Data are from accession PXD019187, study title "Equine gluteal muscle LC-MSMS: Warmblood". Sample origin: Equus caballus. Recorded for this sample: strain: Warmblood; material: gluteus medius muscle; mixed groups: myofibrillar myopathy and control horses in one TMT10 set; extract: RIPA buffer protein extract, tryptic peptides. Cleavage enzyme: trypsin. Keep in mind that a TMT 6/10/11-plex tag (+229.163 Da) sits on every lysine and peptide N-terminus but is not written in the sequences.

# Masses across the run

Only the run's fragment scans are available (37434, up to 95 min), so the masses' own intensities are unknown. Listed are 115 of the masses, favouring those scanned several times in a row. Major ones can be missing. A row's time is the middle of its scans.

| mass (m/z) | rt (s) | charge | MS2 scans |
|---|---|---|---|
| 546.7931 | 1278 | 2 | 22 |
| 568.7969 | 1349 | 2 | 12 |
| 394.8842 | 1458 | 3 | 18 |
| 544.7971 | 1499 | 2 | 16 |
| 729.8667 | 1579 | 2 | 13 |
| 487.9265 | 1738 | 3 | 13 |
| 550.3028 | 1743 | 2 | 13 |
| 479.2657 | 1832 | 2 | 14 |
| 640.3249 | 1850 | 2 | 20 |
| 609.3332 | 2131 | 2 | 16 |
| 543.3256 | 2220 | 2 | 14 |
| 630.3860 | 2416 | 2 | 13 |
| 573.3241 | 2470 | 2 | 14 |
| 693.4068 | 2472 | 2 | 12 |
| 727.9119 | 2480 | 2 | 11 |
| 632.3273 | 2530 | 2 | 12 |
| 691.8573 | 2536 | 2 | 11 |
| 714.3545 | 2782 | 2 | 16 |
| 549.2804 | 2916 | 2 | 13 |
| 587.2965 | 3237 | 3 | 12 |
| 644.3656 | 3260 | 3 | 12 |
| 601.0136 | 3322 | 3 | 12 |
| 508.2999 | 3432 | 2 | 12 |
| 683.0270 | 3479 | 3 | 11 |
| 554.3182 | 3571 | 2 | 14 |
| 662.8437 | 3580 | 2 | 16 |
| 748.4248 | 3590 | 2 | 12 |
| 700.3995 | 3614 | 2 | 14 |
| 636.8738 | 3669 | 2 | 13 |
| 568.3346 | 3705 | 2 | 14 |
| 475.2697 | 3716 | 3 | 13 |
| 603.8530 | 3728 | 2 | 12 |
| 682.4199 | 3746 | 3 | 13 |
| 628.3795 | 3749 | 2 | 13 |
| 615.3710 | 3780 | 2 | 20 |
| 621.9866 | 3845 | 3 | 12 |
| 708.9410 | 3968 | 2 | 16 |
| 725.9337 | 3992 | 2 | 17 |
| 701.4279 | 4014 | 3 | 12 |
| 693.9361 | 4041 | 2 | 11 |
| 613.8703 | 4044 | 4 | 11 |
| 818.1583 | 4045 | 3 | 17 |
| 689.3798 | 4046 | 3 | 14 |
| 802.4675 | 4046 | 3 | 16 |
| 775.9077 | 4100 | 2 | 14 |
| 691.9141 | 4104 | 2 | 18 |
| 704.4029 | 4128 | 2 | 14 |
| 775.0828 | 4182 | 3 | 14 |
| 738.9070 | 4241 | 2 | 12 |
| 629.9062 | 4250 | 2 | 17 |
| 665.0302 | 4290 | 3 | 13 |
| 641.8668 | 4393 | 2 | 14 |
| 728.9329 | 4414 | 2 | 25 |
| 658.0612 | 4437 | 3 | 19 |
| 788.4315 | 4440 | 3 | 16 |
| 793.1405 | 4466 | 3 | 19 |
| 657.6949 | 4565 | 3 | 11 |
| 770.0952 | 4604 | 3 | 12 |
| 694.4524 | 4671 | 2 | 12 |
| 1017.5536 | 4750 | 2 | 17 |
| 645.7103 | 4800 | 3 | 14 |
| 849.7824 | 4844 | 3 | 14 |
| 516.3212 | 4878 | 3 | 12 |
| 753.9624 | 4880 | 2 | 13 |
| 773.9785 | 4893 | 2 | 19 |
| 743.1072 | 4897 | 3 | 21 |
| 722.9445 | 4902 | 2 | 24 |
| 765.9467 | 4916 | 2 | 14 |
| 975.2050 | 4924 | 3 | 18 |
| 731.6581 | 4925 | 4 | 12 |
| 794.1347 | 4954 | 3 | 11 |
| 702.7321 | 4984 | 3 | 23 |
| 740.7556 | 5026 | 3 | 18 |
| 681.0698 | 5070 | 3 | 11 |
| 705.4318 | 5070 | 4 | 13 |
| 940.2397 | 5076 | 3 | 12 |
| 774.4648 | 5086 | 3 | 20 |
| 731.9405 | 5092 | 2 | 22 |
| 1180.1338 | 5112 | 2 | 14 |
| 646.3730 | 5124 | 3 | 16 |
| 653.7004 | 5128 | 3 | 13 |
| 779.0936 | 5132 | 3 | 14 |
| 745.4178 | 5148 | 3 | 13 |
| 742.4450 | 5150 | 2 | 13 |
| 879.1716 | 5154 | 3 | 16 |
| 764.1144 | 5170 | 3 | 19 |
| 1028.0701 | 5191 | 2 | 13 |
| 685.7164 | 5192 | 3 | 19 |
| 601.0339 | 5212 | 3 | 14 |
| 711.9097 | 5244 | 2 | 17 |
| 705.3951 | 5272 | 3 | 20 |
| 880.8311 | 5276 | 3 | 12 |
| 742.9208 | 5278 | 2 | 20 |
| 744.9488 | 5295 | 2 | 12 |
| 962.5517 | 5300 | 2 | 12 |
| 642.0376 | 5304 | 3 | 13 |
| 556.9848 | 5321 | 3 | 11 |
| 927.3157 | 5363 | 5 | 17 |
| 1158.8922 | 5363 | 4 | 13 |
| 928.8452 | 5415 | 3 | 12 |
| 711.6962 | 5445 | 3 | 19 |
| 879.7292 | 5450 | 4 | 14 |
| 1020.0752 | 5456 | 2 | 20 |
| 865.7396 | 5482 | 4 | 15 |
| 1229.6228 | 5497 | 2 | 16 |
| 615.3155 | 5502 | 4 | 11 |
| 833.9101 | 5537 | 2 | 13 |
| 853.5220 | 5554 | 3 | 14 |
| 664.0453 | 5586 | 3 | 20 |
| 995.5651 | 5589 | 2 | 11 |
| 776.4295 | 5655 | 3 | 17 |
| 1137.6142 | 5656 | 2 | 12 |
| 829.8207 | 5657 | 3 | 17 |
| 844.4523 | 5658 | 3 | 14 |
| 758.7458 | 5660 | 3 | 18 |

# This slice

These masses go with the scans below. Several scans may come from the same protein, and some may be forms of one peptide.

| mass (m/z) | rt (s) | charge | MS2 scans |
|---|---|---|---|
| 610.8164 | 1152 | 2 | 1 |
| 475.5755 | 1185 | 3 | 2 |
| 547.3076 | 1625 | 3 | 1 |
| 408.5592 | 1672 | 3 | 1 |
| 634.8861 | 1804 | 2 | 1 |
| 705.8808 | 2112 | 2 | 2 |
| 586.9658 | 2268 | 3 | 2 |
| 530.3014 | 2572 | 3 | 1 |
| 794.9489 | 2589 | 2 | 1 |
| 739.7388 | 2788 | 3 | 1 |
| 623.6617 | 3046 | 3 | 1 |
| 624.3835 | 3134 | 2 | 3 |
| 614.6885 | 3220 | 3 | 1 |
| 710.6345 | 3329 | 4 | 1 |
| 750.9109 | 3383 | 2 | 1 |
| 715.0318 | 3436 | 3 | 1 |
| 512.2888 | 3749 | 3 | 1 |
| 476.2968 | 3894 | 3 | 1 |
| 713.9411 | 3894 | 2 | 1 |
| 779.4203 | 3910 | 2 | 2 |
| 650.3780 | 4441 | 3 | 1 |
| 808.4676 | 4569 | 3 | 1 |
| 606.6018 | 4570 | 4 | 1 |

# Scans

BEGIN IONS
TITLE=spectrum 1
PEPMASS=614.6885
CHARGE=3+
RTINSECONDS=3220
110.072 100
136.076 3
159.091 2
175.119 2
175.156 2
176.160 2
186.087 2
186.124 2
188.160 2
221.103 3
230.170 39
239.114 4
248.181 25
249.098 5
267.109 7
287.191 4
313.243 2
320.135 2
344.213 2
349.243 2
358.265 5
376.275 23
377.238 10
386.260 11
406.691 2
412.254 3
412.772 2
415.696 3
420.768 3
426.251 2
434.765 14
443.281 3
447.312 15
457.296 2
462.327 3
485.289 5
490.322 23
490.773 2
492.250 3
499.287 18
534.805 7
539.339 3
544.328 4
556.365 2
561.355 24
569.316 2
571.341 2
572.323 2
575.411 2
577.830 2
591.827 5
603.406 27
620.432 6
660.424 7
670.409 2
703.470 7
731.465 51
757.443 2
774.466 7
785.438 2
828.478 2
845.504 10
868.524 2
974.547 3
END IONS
Leading candidate: FLLQHEANVNAK (prob. 99%)
From: Ankyrin-1 (ANK1, A0A3Q2H0W2)
Ions assigned:
* 376.275 = y(1)
* 447.312 = y(2)
* 561.355 = y(3)
* 660.424 = y(4)
* 774.466 = y(5)
* 845.504 = y(6)
* 974.547 = y(7)
* 377.238 = b(1)
* 490.322 = b(2)
* 603.406 = b(3)
* 731.465 = b(4)
* 868.524 = b(5)
* 434.765 = b(5)++
* 499.287 = b(6)++
* 534.805 = b(7)++
* 591.827 = b(8)++
* 358.265 = y(1)-H2O
* 544.328 = y(3)-NH3
* 757.443 = y(5)-NH3
* 828.478 = y(6)-NH3
* 426.251 = b(5)-NH3++
* 490.773 = b(6)-NH3++
* 349.243 = a(1)
* 462.327 = a(2)
* 575.411 = a(3)
* 703.470 = a(4)
* 186.087 = int AN
* 239.114 = int HE-CO
* 249.098 = int HE-H2O
* 267.109 = int HE
* 110.072 = Imm-H
* 230.170 = intact tag

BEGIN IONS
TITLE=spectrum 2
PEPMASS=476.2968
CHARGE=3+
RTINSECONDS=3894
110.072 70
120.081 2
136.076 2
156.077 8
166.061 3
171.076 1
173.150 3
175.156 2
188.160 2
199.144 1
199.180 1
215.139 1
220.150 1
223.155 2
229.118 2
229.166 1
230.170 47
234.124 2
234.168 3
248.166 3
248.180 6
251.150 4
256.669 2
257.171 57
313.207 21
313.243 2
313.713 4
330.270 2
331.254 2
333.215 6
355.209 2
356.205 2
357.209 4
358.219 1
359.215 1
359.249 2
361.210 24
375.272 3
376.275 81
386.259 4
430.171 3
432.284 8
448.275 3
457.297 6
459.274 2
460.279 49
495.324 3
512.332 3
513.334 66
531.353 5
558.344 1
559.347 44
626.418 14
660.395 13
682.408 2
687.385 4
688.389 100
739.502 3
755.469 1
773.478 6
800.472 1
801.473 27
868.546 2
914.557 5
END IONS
Leading candidate: MVVELLHK (prob. 99%)
From: Ankyrin-1 (ANK1, A0A3Q2H0W2)
Ions assigned:
* 376.275 = y(1)
* 513.334 = y(2)
* 257.171 = y(2)++
* 626.418 = y(3)
* 313.713 = y(3)++
* 739.502 = y(4)
* 868.546 = y(5)
* 361.210 = b(1)
* 460.279 = b(2)
* 559.347 = b(3)
* 688.389 = b(4)
* 801.473 = b(5)
* 914.557 = b(6)
* 359.249 = y(1)-NH3
* 495.324 = y(2)-H2O
* 333.215 = a(1)
* 432.284 = a(2)
* 531.353 = a(3)
* 660.395 = a(4)
* 773.478 = a(5)
* 199.144 = int VV
* 223.155 = int LH-CO
* 229.118 = int VE
* 251.150 = int LH
* 110.072 = Imm-H
* 230.170 = intact tag

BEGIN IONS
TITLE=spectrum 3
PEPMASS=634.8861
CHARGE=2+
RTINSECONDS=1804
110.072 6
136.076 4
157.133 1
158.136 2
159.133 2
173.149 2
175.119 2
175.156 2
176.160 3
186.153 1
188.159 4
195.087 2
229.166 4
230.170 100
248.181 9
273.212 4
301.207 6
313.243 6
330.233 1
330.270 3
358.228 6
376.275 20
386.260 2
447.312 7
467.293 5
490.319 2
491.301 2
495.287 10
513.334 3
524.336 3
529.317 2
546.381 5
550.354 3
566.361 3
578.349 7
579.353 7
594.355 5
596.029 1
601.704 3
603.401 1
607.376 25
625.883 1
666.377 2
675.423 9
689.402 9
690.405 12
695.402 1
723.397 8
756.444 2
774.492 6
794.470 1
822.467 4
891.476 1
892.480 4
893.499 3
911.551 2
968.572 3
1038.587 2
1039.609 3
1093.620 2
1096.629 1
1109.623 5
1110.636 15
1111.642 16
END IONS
Leading candidate: AGHVEVAK (prob. 99%)
From: Ankyrin-1 (ANK1, A0A3Q2H0W2)
Ions assigned:
* 376.275 = y(1)
* 447.312 = y(2)
* 546.381 = y(3)
* 675.423 = y(4)
* 774.492 = y(5)
* 911.551 = y(6)
* 968.572 = y(7)
* 301.207 = b(1)
* 358.228 = b(2)
* 495.287 = b(3)
* 594.355 = b(4)
* 723.397 = b(5)
* 822.467 = b(6)
* 893.499 = b(7)
* 273.212 = a(1)
* 330.233 = a(2)
* 467.293 = a(3)
* 566.361 = a(4)
* 695.402 = a(5)
* 794.470 = a(6)
* 625.883 = parent-H2O++
* 110.072 = Imm-H
* 230.170 = intact tag

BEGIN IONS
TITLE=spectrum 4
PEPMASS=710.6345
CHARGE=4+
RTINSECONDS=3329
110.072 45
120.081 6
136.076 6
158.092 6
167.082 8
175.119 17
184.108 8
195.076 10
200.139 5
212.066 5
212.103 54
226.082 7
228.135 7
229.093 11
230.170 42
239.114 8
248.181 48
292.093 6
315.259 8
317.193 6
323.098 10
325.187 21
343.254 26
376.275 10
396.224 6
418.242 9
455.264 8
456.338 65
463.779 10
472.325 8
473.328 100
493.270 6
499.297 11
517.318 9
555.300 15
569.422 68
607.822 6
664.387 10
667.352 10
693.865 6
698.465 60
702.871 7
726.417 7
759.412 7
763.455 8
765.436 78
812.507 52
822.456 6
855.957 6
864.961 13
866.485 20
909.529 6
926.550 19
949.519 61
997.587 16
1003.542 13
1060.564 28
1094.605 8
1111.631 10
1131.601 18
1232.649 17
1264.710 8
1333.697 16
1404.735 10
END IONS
Leading candidate: LLLENNANPNLATTAGHTPLHTAAR (prob. 99%)
From: Ankyrin-1 (ANK1, A0A3Q2H0W2)
Ions assigned:
* 175.119 = y(1)
* 317.193 = y(3)
* 418.242 = y(4)
* 555.300 = y(5)
* 765.436 = y(7)
* 866.485 = y(8)
* 1003.542 = y(9)
* 1060.564 = y(10)
* 1131.601 = y(11)
* 1232.649 = y(12)
* 1333.697 = y(13)
* 667.352 = y(13)++
* 1404.735 = y(14)
* 702.871 = y(14)++
* 759.412 = y(15)++
* 864.961 = y(17)++
* 343.254 = b(1)
* 456.338 = b(2)
* 569.422 = b(3)
* 698.465 = b(4)
* 812.507 = b(5)
* 926.550 = b(6)
* 997.587 = b(7)
* 1111.631 = b(8)
* 158.092 = y(1)-NH3
* 493.270 = y(9)-H2O++
* 607.822 = y(12)-H2O++
* 693.865 = y(14)-H2O++
* 855.957 = y(17)-H2O++
* 909.529 = b(6)-NH3
* 1094.605 = b(8)-NH3
* 315.259 = a(1)
* 184.108 = int NP-CO
* 200.139 = int NL-CO
* 212.103 = int NP
* 228.135 = int NL
* 229.093 = int NN
* 239.114 = int HT
* 325.187 = int PNL
* 396.224 = int PNLA
* 110.072 = Imm-H
* 230.170 = intact tag
Apparently also in the isolation window: TSVFVADPK (2+), giving y(1) 376.275, y(2) 473.328, b(3) 517.318, b(4) 664.387, b(5) 763.455, b(7) 949.519

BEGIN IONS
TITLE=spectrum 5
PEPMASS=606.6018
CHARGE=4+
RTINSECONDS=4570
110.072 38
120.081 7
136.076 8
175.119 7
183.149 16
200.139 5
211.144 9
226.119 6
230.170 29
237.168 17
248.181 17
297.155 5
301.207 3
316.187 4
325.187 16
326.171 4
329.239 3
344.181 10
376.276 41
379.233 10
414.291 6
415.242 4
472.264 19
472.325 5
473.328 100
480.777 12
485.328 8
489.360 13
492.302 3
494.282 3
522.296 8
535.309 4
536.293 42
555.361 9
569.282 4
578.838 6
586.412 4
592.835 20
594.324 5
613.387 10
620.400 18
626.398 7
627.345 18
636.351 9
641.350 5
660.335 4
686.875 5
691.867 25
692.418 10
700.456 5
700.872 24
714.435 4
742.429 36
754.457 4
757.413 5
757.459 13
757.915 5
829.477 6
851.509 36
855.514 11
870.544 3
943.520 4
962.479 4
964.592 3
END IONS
Leading candidate: VYLSHNQLSEIPLNLPK (prob. 99%)
From: Asporin (ASPN, A0A9L0SRJ6)
Ions assigned:
* 376.276 = y(1)
* 473.328 = y(2)
* 237.168 = y(2)++
* 586.412 = y(3)
* 700.456 = y(4)
* 329.239 = b(1)
* 492.302 = b(2)
* 692.418 = b(4)
* 829.477 = b(5)
* 415.242 = b(5)++
* 943.520 = b(6)
* 472.264 = b(6)++
* 536.293 = b(7)++
* 592.835 = b(8)++
* 636.351 = b(9)++
* 700.872 = b(10)++
* 757.413 = b(11)++
* 627.345 = b(9)-H2O++
* 691.867 = b(10)-H2O++
* 183.149 = int IP-CO
* 211.144 = int IP
* 325.187 = int PLN
* 110.072 = Imm-H
* 136.076 = Imm-Y
* 230.170 = intact tag
* 757.915 = b(11)++ M+1

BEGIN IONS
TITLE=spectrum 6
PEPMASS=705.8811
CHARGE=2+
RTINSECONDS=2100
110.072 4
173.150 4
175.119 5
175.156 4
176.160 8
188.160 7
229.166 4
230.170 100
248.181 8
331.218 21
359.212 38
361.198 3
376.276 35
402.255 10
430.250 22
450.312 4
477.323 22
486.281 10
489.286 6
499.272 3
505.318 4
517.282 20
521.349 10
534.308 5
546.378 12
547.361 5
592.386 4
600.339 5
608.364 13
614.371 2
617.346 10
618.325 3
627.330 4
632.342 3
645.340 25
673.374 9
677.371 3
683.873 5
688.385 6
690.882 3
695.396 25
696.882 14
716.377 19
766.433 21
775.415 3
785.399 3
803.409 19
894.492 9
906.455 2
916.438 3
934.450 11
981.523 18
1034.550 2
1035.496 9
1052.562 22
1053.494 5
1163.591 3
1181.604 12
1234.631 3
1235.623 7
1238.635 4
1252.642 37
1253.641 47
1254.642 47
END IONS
Leading candidate: EASQASMTK (prob. 99%)
From: Ankyrin-1 (ANK1, A0A3Q2H0W2)
Ions assigned:
* 376.276 = y(1)
* 477.323 = y(2)
* 608.364 = y(3)
* 695.396 = y(4)
* 766.433 = y(5)
* 894.492 = y(6)
* 981.523 = y(7)
* 1052.562 = y(8)
* 359.212 = b(1)
* 430.250 = b(2)
* 517.282 = b(3)
* 645.340 = b(4)
* 716.377 = b(5)
* 803.409 = b(6)
* 934.450 = b(7)
* 1035.496 = b(8)
* 1034.550 = y(8)-H2O
* 499.272 = b(3)-H2O
* 627.330 = b(4)-H2O
* 785.399 = b(6)-H2O
* 916.438 = b(7)-H2O
* 331.218 = a(1)
* 402.255 = a(2)
* 489.286 = a(3)
* 617.346 = a(4)
* 688.385 = a(5)
* 775.415 = a(6)
* 906.455 = a(7)
* 696.882 = parent-H2O++
* 230.170 = intact tag

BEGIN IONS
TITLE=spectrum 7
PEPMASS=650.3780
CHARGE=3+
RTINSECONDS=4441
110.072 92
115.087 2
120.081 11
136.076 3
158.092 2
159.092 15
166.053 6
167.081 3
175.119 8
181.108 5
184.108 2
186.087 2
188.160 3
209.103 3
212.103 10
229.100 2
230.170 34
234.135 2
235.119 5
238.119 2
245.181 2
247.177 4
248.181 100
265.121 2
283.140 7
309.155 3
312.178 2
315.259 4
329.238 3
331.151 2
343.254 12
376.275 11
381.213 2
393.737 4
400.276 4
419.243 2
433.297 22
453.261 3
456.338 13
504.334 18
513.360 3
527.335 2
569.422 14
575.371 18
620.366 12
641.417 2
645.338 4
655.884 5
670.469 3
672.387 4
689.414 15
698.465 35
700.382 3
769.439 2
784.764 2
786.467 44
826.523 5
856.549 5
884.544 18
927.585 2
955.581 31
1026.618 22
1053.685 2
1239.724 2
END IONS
Leading candidate: LLLEWAAHPNAAGK (prob. 99%)
From: Ankyrin-1 (ANK1, A0A3Q2H0W2)
Ions assigned:
* 376.275 = y(1)
* 433.297 = y(2)
* 504.334 = y(3)
* 575.371 = y(4)
* 689.414 = y(5)
* 786.467 = y(6)
* 393.737 = y(6)++
* 343.254 = b(1)
* 456.338 = b(2)
* 569.422 = b(3)
* 698.465 = b(4)
* 884.544 = b(5)
* 955.581 = b(6)
* 1026.618 = b(7)
* 672.387 = y(5)-NH3
* 769.439 = y(6)-NH3
* 315.259 = a(1)
* 670.469 = a(4)
* 856.549 = a(5)
* 927.585 = a(6)
* 158.092 = int NA-CO
* 181.108 = int AH-CO
* 184.108 = int PN-CO
* 186.087 = int NA
* 209.103 = int AH
* 212.103 = int PN
* 235.119 = int HP
* 283.140 = int PNA
* 110.072 = Imm-H
* 159.092 = Imm-W
* 230.170 = intact tag

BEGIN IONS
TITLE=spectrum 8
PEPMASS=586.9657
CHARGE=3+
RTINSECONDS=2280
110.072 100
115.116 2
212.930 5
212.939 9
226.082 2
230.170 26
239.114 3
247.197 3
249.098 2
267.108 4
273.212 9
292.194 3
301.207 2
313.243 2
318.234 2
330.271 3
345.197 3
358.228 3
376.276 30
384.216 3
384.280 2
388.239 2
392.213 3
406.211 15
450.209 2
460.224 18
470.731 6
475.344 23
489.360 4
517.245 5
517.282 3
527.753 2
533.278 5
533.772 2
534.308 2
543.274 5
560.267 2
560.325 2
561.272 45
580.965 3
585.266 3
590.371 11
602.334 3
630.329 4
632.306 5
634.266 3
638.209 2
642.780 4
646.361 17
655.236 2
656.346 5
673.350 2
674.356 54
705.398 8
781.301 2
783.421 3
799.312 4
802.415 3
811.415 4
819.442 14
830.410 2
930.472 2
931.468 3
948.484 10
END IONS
Leading candidate: DDTIHENDDVK (prob. 99%)
From: Cytochrome b-c1 complex subunit 7 (UQCRB, F6Z0Q3)
Ions assigned:
* 376.276 = y(1)
* 475.344 = y(2)
* 590.371 = y(3)
* 705.398 = y(4)
* 819.442 = y(5)
* 948.484 = y(6)
* 543.274 = y(7)++
* 345.197 = b(1)
* 460.224 = b(2)
* 561.272 = b(3)
* 674.356 = b(4)
* 811.415 = b(5)
* 406.211 = b(5)++
* 470.731 = b(6)++
* 527.753 = b(7)++
* 585.266 = b(8)++
* 642.780 = b(9)++
* 802.415 = y(5)-NH3
* 930.472 = y(6)-H2O
* 656.346 = b(4)-H2O
* 634.266 = b(9)-NH3++
* 533.278 = a(3)
* 646.361 = a(4)
* 783.421 = a(5)
* 580.965 = parent-H2O+++
* 239.114 = int HE-CO
* 249.098 = int HE-H2O
* 267.108 = int HE
* 110.072 = Imm-H
* 230.170 = intact tag

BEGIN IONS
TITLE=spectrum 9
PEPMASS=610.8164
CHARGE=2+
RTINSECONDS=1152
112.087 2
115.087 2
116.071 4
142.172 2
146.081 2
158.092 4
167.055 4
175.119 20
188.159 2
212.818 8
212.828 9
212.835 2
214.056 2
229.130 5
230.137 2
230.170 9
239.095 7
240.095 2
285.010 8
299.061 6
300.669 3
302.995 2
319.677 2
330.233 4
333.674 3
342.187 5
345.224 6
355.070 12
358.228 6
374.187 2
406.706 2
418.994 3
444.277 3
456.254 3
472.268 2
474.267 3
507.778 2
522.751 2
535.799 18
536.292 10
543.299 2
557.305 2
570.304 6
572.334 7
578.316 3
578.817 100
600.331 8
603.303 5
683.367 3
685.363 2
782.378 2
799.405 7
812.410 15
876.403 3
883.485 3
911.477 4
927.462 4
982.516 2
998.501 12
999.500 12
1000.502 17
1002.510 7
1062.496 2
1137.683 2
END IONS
Leading candidate: QNQM(ox)EVAR (prob. 95%)
From: Ankyrin-1 (ANK1, A0A3Q2H0W2)
Ions assigned:
* 175.119 = y(1)
* 345.224 = y(3)
* 474.267 = y(4)
* 358.228 = b(1)
* 472.268 = b(2)
* 600.331 = b(3)
* 876.403 = b(5)
* 158.092 = y(1)-NH3
* 229.130 = y(2)-NH3
* 456.254 = y(4)-H2O
* 557.305 = y(5)-CH4SO
* 685.363 = y(6)-CH4SO
* 799.405 = y(7)-CH4SO
* 683.367 = b(4)-CH4SO
* 812.410 = b(5)-CH4SO
* 911.477 = b(6)-CH4SO
* 982.516 = b(7)-CH4SO
* 330.233 = a(1)
* 444.277 = a(2)
* 572.334 = a(3)
* 578.817 = parent-CH4SO++
* 112.087 = Imm-R-NH3
* 230.170 = intact tag
* 230.137 = y(2)-NH3 M+1

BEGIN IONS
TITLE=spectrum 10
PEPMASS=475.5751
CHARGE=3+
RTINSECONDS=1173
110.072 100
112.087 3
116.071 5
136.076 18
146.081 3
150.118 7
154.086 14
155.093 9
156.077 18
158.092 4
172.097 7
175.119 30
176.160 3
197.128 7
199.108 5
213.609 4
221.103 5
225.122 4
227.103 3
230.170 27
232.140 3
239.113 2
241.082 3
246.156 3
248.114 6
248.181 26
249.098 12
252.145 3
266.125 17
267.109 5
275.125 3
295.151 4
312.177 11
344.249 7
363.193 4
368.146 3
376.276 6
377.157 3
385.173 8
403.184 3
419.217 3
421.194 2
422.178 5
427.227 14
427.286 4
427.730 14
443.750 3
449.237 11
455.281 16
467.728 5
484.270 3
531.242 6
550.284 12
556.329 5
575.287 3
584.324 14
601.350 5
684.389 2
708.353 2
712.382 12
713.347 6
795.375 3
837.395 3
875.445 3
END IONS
Leading candidate: PQEQYTHHR (prob. 99%)
From: Sarcoglycan delta (SGCD, F6TWW7)
Ions assigned:
* 175.119 = y(1)
* 312.177 = y(2)
* 449.237 = y(3)
* 225.122 = y(3)++
* 550.284 = y(4)
* 713.347 = y(5)
* 455.281 = b(2)
* 584.324 = b(3)
* 712.382 = b(4)
* 875.445 = b(5)
* 158.092 = y(1)-NH3
* 295.151 = y(2)-NH3
* 427.286 = a(2)
* 556.329 = a(3)
* 684.389 = a(4)
* 221.103 = int TH-H2O
* 239.113 = int TH
* 275.125 = int HH
* 110.072 = Imm-H
* 112.087 = Imm-R-NH3
* 136.076 = Imm-Y
* 230.170 = intact tag

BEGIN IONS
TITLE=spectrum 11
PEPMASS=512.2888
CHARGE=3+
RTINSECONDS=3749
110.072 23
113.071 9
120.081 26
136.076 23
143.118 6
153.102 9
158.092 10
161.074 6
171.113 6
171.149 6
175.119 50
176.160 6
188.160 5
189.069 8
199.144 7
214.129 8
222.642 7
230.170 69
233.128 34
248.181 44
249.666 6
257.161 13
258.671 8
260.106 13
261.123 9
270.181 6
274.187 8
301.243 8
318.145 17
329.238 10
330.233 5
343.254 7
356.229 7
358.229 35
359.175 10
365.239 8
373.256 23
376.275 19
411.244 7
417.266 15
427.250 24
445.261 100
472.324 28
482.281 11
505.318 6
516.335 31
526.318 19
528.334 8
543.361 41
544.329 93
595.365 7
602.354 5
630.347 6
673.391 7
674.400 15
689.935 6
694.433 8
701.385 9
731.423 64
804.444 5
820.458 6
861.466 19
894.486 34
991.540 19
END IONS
Leading candidate: QSVPYGMAVVVR (prob. 99%)
From: Junctophilin (JPH2, F6YGX0)
Ions assigned:
* 175.119 = y(1)
* 274.187 = y(2)
* 373.256 = y(3)
* 472.324 = y(4)
* 543.361 = y(5)
* 674.400 = y(6)
* 731.423 = y(7)
* 894.486 = y(8)
* 991.540 = y(9)
* 358.229 = b(1)
* 445.261 = b(2)
* 544.329 = b(3)
* 804.444 = b(5)
* 861.466 = b(6)
* 158.092 = y(1)-NH3
* 257.161 = y(2)-NH3
* 356.229 = y(3)-NH3
* 427.250 = b(2)-H2O
* 526.318 = b(3)-H2O
* 330.233 = a(1)
* 417.266 = a(2)
* 516.335 = a(3)
* 143.118 = int AV-CO
* 161.074 = int GM-CO
* 171.113 = int AV
* 171.149 = int VV-CO
* 189.069 = int GM
* 199.144 = int VV
* 233.128 = int PY-CO
* 260.106 = int GMA
* 261.123 = int PY
* 270.181 = int AVV
* 318.145 = int PYG
* 359.175 = int GMAV
* 136.076 = Imm-Y
* 230.170 = intact tag

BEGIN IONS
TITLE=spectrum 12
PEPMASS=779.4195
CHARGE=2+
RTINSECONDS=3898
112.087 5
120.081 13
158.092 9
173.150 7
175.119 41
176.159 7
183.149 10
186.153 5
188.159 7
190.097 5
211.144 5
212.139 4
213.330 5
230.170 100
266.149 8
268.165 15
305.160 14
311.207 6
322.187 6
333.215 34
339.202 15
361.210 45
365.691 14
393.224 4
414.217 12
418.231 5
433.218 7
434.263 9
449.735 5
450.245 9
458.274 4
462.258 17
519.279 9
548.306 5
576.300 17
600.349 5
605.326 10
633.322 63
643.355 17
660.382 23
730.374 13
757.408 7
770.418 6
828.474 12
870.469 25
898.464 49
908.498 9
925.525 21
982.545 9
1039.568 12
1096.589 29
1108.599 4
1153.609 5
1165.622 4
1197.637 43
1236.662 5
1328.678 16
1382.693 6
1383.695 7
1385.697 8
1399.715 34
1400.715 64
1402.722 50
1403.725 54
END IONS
Leading candidate: MTGGGPPAPLGAFR (prob. 99%)
From: Proline rich 33 (PRR33, A0A3Q2HTQ2)
Ions assigned:
* 175.119 = y(1)
* 322.187 = y(2)
* 393.224 = y(3)
* 450.245 = y(4)
* 660.382 = y(6)
* 828.474 = y(8)
* 925.525 = y(9)
* 982.545 = y(10)
* 1039.568 = y(11)
* 1096.589 = y(12)
* 1197.637 = y(13)
* 361.210 = b(1)
* 462.258 = b(2)
* 519.279 = b(3)
* 576.300 = b(4)
* 633.322 = b(5)
* 730.374 = b(6)
* 898.464 = b(8)
* 1108.599 = b(10)
* 1165.622 = b(11)
* 1236.662 = b(12)
* 158.092 = y(1)-NH3
* 305.160 = y(2)-NH3
* 433.218 = y(4)-NH3
* 643.355 = y(6)-NH3
* 908.498 = y(9)-NH3
* 333.215 = a(1)
* 434.263 = a(2)
* 548.306 = a(4)
* 605.326 = a(5)
* 870.469 = a(8)
* 770.418 = parent-H2O++
* 183.149 = int PL-CO
* 211.144 = int PL
* 266.149 = int PPA
* 268.165 = int PLG
* 339.202 = int APLG
* 112.087 = Imm-R-NH3
* 120.081 = Imm-F
* 230.170 = intact tag

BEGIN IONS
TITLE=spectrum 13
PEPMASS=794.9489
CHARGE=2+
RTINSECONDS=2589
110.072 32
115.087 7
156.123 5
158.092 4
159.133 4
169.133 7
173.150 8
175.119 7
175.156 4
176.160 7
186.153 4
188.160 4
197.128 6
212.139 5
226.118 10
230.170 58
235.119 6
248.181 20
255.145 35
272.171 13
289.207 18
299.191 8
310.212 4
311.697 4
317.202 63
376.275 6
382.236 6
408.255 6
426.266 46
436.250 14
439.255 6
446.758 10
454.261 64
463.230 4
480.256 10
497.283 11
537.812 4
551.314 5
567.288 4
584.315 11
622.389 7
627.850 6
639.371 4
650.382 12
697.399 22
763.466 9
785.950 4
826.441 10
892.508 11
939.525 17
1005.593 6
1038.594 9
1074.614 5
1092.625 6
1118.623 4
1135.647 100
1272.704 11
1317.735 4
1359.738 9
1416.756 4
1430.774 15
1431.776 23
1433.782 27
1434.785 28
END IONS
Leading candidate: SHPVLELSPQPR (prob. 99%)
From: Proline rich 33 (PRR33, A0A3Q2HTQ2)
Ions assigned:
* 175.119 = y(1)
* 272.171 = y(2)
* 497.283 = y(4)
* 584.315 = y(5)
* 697.399 = y(6)
* 826.441 = y(7)
* 939.525 = y(8)
* 1038.594 = y(9)
* 1135.647 = y(10)
* 1272.704 = y(11)
* 317.202 = b(1)
* 454.261 = b(2)
* 551.314 = b(3)
* 650.382 = b(4)
* 763.466 = b(5)
* 892.508 = b(6)
* 446.758 = b(6)++
* 1005.593 = b(7)
* 1092.625 = b(8)
* 1317.735 = b(10)
* 158.092 = y(1)-NH3
* 255.145 = y(2)-NH3
* 480.256 = y(4)-NH3
* 567.288 = y(5)-NH3
* 1118.623 = y(10)-NH3
* 627.850 = y(11)-H2O++
* 436.250 = b(2)-H2O
* 1074.614 = b(8)-H2O
* 537.812 = b(8)-H2O++
* 289.207 = a(1)
* 426.266 = a(2)
* 622.389 = a(4)
* 785.950 = parent-H2O++
* 169.133 = int PV-CO
* 197.128 = int PV
* 226.118 = int PQ
* 235.119 = int HP
* 310.212 = int PVL
* 439.255 = int PVLE
* 639.371 = int PVLELS
* 110.072 = Imm-H
* 230.170 = intact tag

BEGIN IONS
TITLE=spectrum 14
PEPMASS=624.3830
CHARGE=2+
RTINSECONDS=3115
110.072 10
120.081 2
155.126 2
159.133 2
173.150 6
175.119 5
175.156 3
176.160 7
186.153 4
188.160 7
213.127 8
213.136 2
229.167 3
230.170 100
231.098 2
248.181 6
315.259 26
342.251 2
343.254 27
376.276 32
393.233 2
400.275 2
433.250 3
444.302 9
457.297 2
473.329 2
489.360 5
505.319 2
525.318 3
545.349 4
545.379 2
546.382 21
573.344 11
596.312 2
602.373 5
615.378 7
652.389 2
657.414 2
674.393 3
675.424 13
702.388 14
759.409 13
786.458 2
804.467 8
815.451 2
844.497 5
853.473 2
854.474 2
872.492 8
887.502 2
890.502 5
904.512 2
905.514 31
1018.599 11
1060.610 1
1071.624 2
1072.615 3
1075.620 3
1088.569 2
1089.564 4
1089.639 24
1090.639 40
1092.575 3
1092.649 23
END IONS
Leading candidate: ITEEGLK (prob. 99%)
From: Sarcoglycan delta (SGCD, F6TWW7)
Ions assigned:
* 376.276 = y(1)
* 489.360 = y(2)
* 546.382 = y(3)
* 675.424 = y(4)
* 804.467 = y(5)
* 905.514 = y(6)
* 343.254 = b(1)
* 444.302 = b(2)
* 573.344 = b(3)
* 702.388 = b(4)
* 759.409 = b(5)
* 872.492 = b(6)
* 657.414 = y(4)-H2O
* 786.458 = y(5)-H2O
* 887.502 = y(6)-H2O
* 854.474 = b(6)-H2O
* 315.259 = a(1)
* 545.349 = a(3)
* 674.393 = a(4)
* 844.497 = a(6)
* 615.378 = parent-H2O++
* 231.098 = int TE
* 230.170 = intact tag

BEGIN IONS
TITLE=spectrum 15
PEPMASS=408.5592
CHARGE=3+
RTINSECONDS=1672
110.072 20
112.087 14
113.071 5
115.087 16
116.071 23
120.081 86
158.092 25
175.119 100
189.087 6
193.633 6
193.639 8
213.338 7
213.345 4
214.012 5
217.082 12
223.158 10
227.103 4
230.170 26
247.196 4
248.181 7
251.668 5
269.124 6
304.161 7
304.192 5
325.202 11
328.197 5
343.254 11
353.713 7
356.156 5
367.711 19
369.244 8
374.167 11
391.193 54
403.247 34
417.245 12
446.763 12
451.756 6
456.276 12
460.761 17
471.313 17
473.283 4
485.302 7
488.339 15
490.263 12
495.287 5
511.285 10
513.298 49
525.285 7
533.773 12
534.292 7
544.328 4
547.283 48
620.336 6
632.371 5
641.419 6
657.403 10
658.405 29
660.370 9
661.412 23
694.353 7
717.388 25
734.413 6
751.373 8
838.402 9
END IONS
Leading candidate: RSGFGVSER (prob. 99%)
From: Junctophilin (JPH2, F6YGX0)
Ions assigned:
* 175.119 = y(1)
* 304.161 = y(2)
* 391.193 = y(3)
* 490.263 = y(4)
* 547.283 = y(5)
* 694.353 = y(6)
* 751.373 = y(7)
* 838.402 = y(8)
* 193.639 = b(1)++
* 734.413 = b(5)
* 367.711 = b(5)++
* 417.245 = b(6)++
* 460.761 = b(7)++
* 525.285 = b(8)++
* 158.092 = y(1)-NH3
* 374.167 = y(3)-NH3
* 456.276 = b(2)-NH3
* 513.298 = b(3)-NH3
* 660.370 = b(4)-NH3
* 717.388 = b(5)-NH3
* 451.756 = b(7)-H2O++
* 189.087 = int SE-CO
* 217.082 = int SE
* 112.087 = Imm-R-NH3
* 120.081 = Imm-F
* 230.170 = intact tag

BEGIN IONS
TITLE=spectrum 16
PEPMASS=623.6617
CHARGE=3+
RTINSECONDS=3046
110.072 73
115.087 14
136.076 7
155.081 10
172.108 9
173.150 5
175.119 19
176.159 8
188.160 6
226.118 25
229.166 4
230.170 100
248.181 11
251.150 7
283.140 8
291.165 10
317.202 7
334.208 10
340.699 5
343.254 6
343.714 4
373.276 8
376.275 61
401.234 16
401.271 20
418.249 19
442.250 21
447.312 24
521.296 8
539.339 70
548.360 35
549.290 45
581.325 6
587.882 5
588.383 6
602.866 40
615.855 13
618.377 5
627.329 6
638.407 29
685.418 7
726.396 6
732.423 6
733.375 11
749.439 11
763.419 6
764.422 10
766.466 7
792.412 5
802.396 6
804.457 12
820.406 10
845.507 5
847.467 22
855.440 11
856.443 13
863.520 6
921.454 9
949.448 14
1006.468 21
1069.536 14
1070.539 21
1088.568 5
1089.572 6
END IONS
Leading candidate: STMPSSEGPQVYK (prob. 99%)
From: Sarcoglycan delta (SGCD, F6TWW7)
Ions assigned:
* 376.275 = y(1)
* 539.339 = y(2)
* 638.407 = y(3)
* 766.466 = y(4)
* 863.520 = y(5)
* 317.202 = b(1)
* 418.249 = b(2)
* 549.290 = b(3)
* 733.375 = b(5)
* 820.406 = b(6)
* 949.448 = b(7)
* 1006.468 = b(8)
* 749.439 = y(4)-NH3
* 802.396 = b(6)-H2O
* 521.296 = a(3)
* 792.412 = a(6)
* 921.454 = a(7)
* 283.140 = int GPQ
* 136.076 = Imm-Y
* 230.170 = intact tag

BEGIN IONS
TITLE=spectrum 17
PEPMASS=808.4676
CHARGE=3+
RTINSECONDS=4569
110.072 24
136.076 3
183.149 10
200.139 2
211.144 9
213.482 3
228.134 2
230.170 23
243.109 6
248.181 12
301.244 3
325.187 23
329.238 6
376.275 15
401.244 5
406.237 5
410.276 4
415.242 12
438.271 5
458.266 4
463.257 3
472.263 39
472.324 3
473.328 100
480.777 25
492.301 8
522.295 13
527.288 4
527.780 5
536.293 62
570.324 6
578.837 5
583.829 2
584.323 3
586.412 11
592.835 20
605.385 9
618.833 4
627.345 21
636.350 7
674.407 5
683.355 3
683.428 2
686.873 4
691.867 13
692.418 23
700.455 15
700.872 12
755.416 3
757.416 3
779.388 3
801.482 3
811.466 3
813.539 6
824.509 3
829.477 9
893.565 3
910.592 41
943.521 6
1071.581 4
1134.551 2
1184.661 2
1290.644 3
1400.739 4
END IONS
The same neutral mass as scan 5, at another charge and at about the same time. Recurring here: that scan's b(8)++, b(9)++, b(10)++, b(11)++, y(1), y(2), y(3) and y(4).
Leading candidate: VYLSHNQLSEIPLNLPK (prob. 99%)
From: Asporin (ASPN, A0A9L0SRJ6)
Ions assigned:
* 376.275 = y(1)
* 473.328 = y(2)
* 586.412 = y(3)
* 700.455 = y(4)
* 813.539 = y(5)
* 910.592 = y(6)
* 329.238 = b(1)
* 492.301 = b(2)
* 605.385 = b(3)
* 692.418 = b(4)
* 829.477 = b(5)
* 415.242 = b(5)++
* 943.521 = b(6)
* 472.263 = b(6)++
* 1071.581 = b(7)
* 536.293 = b(7)++
* 1184.661 = b(8)
* 592.835 = b(8)++
* 636.350 = b(9)++
* 1400.739 = b(10)
* 700.872 = b(10)++
* 757.416 = b(11)++
* 683.428 = y(4)-NH3
* 893.565 = y(6)-NH3
* 674.407 = b(4)-H2O
* 811.466 = b(5)-H2O
* 406.237 = b(5)-H2O++
* 463.257 = b(6)-H2O++
* 527.288 = b(7)-H2O++
* 527.780 = b(7)-NH3++
* 583.829 = b(8)-H2O++
* 584.323 = b(8)-NH3++
* 627.345 = b(9)-H2O++
* 691.867 = b(10)-H2O++
* 301.244 = a(1)
* 801.482 = a(5)
* 183.149 = int IP-CO
* 200.139 = int LN-CO
* 211.144 = int IP
* 228.134 = int LN
* 243.109 = int NQ
* 325.187 = int PLN
* 438.271 = int IPLN
* 110.072 = Imm-H
* 136.076 = Imm-Y
* 230.170 = intact tag

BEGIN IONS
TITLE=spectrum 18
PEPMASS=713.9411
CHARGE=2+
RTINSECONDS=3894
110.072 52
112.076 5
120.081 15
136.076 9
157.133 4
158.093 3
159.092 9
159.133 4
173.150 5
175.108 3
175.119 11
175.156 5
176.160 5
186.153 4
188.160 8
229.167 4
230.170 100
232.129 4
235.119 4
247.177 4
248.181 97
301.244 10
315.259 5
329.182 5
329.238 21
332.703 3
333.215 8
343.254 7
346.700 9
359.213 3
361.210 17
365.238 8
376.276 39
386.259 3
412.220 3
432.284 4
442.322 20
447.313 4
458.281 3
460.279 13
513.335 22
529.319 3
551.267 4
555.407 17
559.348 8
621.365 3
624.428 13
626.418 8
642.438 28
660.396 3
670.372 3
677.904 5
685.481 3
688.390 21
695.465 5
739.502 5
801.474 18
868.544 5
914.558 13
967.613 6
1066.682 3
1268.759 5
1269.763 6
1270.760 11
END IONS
Same neutral mass as scan 2, at another charge and at about the same time. Recurring here: that scan's b(4), b(5), b(6), y(1), y(2), y(3), y(4) and y(5).
Leading candidate: MVVELLHK (prob. 99%)
From: Ankyrin-1 (ANK1, A0A3Q2H0W2)
Ions assigned:
* 376.276 = y(1)
* 513.335 = y(2)
* 626.418 = y(3)
* 739.502 = y(4)
* 868.544 = y(5)
* 967.613 = y(6)
* 1066.682 = y(7)
* 361.210 = b(1)
* 460.279 = b(2)
* 559.348 = b(3)
* 688.390 = b(4)
* 801.474 = b(5)
* 914.558 = b(6)
* 670.372 = b(4)-H2O
* 333.215 = a(1)
* 432.284 = a(2)
* 660.396 = a(4)
* 110.072 = Imm-H
* 230.170 = intact tag

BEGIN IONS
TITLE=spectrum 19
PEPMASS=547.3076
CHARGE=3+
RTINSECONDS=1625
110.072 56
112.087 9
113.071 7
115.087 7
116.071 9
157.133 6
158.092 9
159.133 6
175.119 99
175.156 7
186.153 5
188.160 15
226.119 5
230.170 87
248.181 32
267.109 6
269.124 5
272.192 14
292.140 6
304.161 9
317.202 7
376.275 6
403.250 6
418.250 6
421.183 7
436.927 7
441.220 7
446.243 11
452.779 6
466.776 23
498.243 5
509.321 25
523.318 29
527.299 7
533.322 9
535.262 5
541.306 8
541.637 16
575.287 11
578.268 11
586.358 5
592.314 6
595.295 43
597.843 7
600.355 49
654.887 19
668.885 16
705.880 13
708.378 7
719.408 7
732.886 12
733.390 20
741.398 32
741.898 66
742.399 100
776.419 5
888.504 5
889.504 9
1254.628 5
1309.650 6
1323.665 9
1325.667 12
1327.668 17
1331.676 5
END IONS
Leading candidate: SEEKLPGHER (prob. 99%)
From: Ankyrin-1 (ANK1, A0A3Q2H0W2)
Ions assigned:
* 175.119 = y(1)
* 304.161 = y(2)
* 441.220 = y(3)
* 498.243 = y(4)
* 595.295 = y(5)
* 708.378 = y(6)
* 533.322 = y(7)++
* 597.843 = y(8)++
* 317.202 = b(1)
* 446.243 = b(2)
* 575.287 = b(3)
* 466.776 = b(4)++
* 523.318 = b(5)++
* 600.355 = b(7)++
* 668.885 = b(8)++
* 158.092 = y(1)-NH3
* 578.268 = y(5)-NH3
* 418.250 = a(2)
* 541.306 = parent-H2O+++
* 541.637 = parent-NH3+++
* 267.109 = int HE
* 292.140 = int PGH
* 421.183 = int PGHE
* 110.072 = Imm-H
* 112.087 = Imm-R-NH3
* 230.170 = intact tag

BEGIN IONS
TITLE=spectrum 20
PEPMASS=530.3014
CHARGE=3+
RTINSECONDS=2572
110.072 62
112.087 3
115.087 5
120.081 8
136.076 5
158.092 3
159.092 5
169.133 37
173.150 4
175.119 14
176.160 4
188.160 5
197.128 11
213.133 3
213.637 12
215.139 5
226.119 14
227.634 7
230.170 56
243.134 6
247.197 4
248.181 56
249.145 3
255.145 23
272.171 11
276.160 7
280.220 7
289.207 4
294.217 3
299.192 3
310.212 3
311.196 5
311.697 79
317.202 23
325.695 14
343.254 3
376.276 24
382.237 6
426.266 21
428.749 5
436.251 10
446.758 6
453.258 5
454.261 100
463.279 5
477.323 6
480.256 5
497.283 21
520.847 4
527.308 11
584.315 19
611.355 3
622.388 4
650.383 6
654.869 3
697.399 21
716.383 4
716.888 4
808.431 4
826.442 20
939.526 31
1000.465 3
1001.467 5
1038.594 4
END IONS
The same neutral mass as scan 13, in a different charge state and at about the same time. Recurring here: scan 13's y(1), y(2), y(4), y(5), y(6), y(7), y(8) and y(9).
Leading candidate: SHPVLELSPQPR (prob. 99%)
From: Proline rich 33 (PRR33, A0A3Q2HTQ2)
Ions assigned:
* 175.119 = y(1)
* 272.171 = y(2)
* 497.283 = y(4)
* 249.145 = y(4)++
* 584.315 = y(5)
* 697.399 = y(6)
* 826.442 = y(7)
* 939.526 = y(8)
* 1038.594 = y(9)
* 317.202 = b(1)
* 454.261 = b(2)
* 227.634 = b(2)++
* 276.160 = b(3)++
* 650.383 = b(4)
* 325.695 = b(4)++
* 382.237 = b(5)++
* 446.758 = b(6)++
* 158.092 = y(1)-NH3
* 255.145 = y(2)-NH3
* 480.256 = y(4)-NH3
* 808.431 = y(7)-H2O
* 436.251 = b(2)-H2O
* 289.207 = a(1)
* 426.266 = a(2)
* 622.388 = a(4)
* 169.133 = int PV-CO
* 197.128 = int PV
* 215.139 = int LE-CO
* 226.119 = int PQ
* 243.134 = int LE
* 310.212 = int PVL
* 110.072 = Imm-H
* 112.087 = Imm-R-NH3
* 230.170 = intact tag

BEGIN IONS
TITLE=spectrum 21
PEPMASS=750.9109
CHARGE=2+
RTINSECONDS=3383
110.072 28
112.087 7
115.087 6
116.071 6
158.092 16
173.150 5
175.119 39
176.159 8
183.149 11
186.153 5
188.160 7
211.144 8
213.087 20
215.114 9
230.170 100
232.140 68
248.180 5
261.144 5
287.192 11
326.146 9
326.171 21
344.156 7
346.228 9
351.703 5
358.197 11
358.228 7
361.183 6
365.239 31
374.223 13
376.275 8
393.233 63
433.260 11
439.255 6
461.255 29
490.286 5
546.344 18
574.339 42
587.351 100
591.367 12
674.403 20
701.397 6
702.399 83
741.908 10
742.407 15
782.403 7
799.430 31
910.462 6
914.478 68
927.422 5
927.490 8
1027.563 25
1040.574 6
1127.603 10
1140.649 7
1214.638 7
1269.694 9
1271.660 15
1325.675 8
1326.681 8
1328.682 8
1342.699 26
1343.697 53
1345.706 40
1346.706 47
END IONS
Leading candidate: GSSLQPDLIEGR (prob. 99%)
From: Ankyrin-1 (ANK1, A0A3Q2H0W2)
Ions assigned:
* 175.119 = y(1)
* 232.140 = y(2)
* 361.183 = y(3)
* 587.351 = y(5)
* 927.490 = y(8)
* 1040.574 = y(9)
* 1127.603 = y(10)
* 1214.638 = y(11)
* 287.192 = b(1)
* 374.223 = b(2)
* 461.255 = b(3)
* 574.339 = b(4)
* 702.399 = b(5)
* 914.478 = b(7)
* 1027.563 = b(8)
* 1140.649 = b(9)
* 1269.694 = b(10)
* 158.092 = y(1)-NH3
* 215.114 = y(2)-NH3
* 344.156 = y(3)-NH3
* 910.462 = y(8)-NH3
* 346.228 = a(2)
* 433.260 = a(3)
* 546.344 = a(4)
* 674.403 = a(5)
* 741.908 = parent-H2O++
* 742.407 = parent-NH3++
* 213.087 = int PD
* 326.171 = int PDL
* 439.255 = int PDLI
* 112.087 = Imm-R-NH3
* 230.170 = intact tag

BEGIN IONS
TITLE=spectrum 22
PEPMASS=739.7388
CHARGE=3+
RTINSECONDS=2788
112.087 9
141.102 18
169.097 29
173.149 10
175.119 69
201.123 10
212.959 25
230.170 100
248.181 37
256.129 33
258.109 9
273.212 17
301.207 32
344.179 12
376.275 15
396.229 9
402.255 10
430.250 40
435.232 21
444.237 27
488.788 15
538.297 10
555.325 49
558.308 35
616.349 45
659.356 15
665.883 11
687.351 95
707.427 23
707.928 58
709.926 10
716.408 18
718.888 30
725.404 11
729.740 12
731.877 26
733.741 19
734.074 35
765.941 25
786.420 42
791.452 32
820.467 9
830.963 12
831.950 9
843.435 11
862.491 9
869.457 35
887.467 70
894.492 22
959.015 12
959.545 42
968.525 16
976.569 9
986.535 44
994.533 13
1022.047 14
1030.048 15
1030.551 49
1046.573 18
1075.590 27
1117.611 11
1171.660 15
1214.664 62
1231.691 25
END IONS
Leading candidate: AEQEVTVPASPAPRPPVSR (prob. 99%)
From: Proline rich 33 (PRR33, A0A3Q2HTQ2)
Ions assigned:
* 175.119 = y(1)
* 555.325 = y(5)
* 976.569 = y(9)
* 488.788 = y(9)++
* 1231.691 = y(12)
* 616.349 = y(12)++
* 665.883 = y(13)++
* 716.408 = y(14)++
* 765.941 = y(15)++
* 894.492 = y(17)++
* 959.015 = y(18)++
* 301.207 = b(1)
* 430.250 = b(2)
* 558.308 = b(3)
* 687.351 = b(4)
* 786.420 = b(5)
* 887.467 = b(6)
* 986.535 = b(7)
* 831.950 = b(14)++
* 1022.047 = b(18)++
* 538.297 = y(5)-NH3
* 791.452 = y(7)-NH3
* 396.229 = y(7)-NH3++
* 862.491 = y(8)-NH3
* 959.545 = y(9)-NH3
* 1046.573 = y(10)-NH3
* 1117.611 = y(11)-NH3
* 1214.664 = y(12)-NH3
* 869.457 = b(6)-H2O
* 968.525 = b(7)-H2O
* 273.212 = a(1)
* 402.255 = a(2)
* 659.356 = a(4)
* 733.741 = parent-H2O+++
* 734.074 = parent-NH3+++
* 141.102 = int PA-CO
* 169.097 = int PA
* 201.123 = int VT
* 256.129 = int PAS
* 258.109 = int EQ
* 112.087 = Imm-R-NH3
* 230.170 = intact tag

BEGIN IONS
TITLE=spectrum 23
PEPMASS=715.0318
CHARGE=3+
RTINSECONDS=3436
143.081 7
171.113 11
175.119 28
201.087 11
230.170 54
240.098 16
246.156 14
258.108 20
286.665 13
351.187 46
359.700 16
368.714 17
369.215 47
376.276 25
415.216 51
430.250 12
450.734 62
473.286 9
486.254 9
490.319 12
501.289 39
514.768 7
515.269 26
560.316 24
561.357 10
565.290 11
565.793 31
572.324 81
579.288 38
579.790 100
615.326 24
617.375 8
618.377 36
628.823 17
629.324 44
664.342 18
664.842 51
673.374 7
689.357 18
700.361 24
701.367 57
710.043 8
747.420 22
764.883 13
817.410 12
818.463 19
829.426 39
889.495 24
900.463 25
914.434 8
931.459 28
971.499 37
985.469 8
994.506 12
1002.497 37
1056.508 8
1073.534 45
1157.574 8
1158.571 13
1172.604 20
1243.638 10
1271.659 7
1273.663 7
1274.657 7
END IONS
Leading candidate: AEAAEQAAVAANQESNIAR (prob. 99%)
From: Junctophilin (JPH2, F6YGX0)
Ions assigned:
* 175.119 = y(1)
* 246.156 = y(2)
* 473.286 = y(4)
* 560.316 = y(5)
* 689.357 = y(6)
* 817.410 = y(7)
* 931.459 = y(8)
* 1002.497 = y(9)
* 1073.534 = y(10)
* 1172.604 = y(11)
* 1243.638 = y(12)
* 430.250 = b(2)
* 501.289 = b(3)
* 572.324 = b(4)
* 701.367 = b(5)
* 829.426 = b(6)
* 900.463 = b(7)
* 971.499 = b(8)
* 914.434 = y(8)-NH3
* 985.469 = y(9)-NH3
* 1056.508 = y(10)-NH3
* 673.374 = a(5)
* 230.170 = intact tag

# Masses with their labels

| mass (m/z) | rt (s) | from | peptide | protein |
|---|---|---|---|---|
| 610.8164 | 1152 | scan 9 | QNQM(ox)EVAR | ANK1 |
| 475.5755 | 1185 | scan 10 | PQEQYTHHR | SGCD |
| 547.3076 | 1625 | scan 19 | SEEKLPGHER | ANK1 |
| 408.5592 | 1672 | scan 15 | RSGFGVSER | JPH2 |
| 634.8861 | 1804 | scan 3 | AGHVEVAK | ANK1 |
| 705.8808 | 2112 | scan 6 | EASQASMTK | ANK1 |
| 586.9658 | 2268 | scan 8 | DDTIHENDDVK | UQCRB |
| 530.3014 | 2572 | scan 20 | SHPVLELSPQPR | PRR33 |
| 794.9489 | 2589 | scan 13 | SHPVLELSPQPR | PRR33 |
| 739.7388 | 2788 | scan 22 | AEQEVTVPASPAPRPPVSR | PRR33 |
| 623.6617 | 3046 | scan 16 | STMPSSEGPQVYK | SGCD |
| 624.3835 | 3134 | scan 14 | ITEEGLK | SGCD |
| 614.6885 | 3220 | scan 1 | FLLQHEANVNAK | ANK1 |
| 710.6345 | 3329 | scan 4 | LLLENNANPNLATTAGHTPLHTAAR | ANK1 |
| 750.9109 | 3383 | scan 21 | GSSLQPDLIEGR | ANK1 |
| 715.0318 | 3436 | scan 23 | AEAAEQAAVAANQESNIAR | JPH2 |
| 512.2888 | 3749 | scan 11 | QSVPYGMAVVVR | JPH2 |
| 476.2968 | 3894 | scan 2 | MVVELLHK | ANK1 |
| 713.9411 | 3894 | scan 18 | MVVELLHK | ANK1 |
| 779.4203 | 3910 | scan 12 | MTGGGPPAPLGAFR | PRR33 |
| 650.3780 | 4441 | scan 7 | LLLEWAAHPNAAGK | ANK1 |
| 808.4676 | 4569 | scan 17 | VYLSHNQLSEIPLNLPK | ASPN |
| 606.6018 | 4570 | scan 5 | VYLSHNQLSEIPLNLPK | ASPN |

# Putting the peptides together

- Scans 1, 2, 3, 4, 6, 7, 9, 18, 19 and 21: 9 peptides of Ankyrin-1 (ANK1, A0A3Q2H0W2). These scans cover residues 93-100, 480-487, 521-545, 559-567, 587-600, 645-652, 752-763, 1687-1696 and 1894-1905 of its 1921 residues.
- Scans 10, 14 and 16: 3 peptides of Sarcoglycan delta (SGCD, F6TWW7). These scans cover residues 61-82 and 130-136 of its 348 residues.
- Scans 11, 15 and 23: 3 peptides of Junctophilin (JPH2, F6YGX0). These scans cover residues 145-156, 264-272 and 362-380 of its 657 residues.
- Scans 12, 13, 20 and 22: 3 peptides of Proline rich 33 (PRR33, A0A3Q2HTQ2). These scans cover residues 118-131, 447-465 and 526-537 of its 549 residues.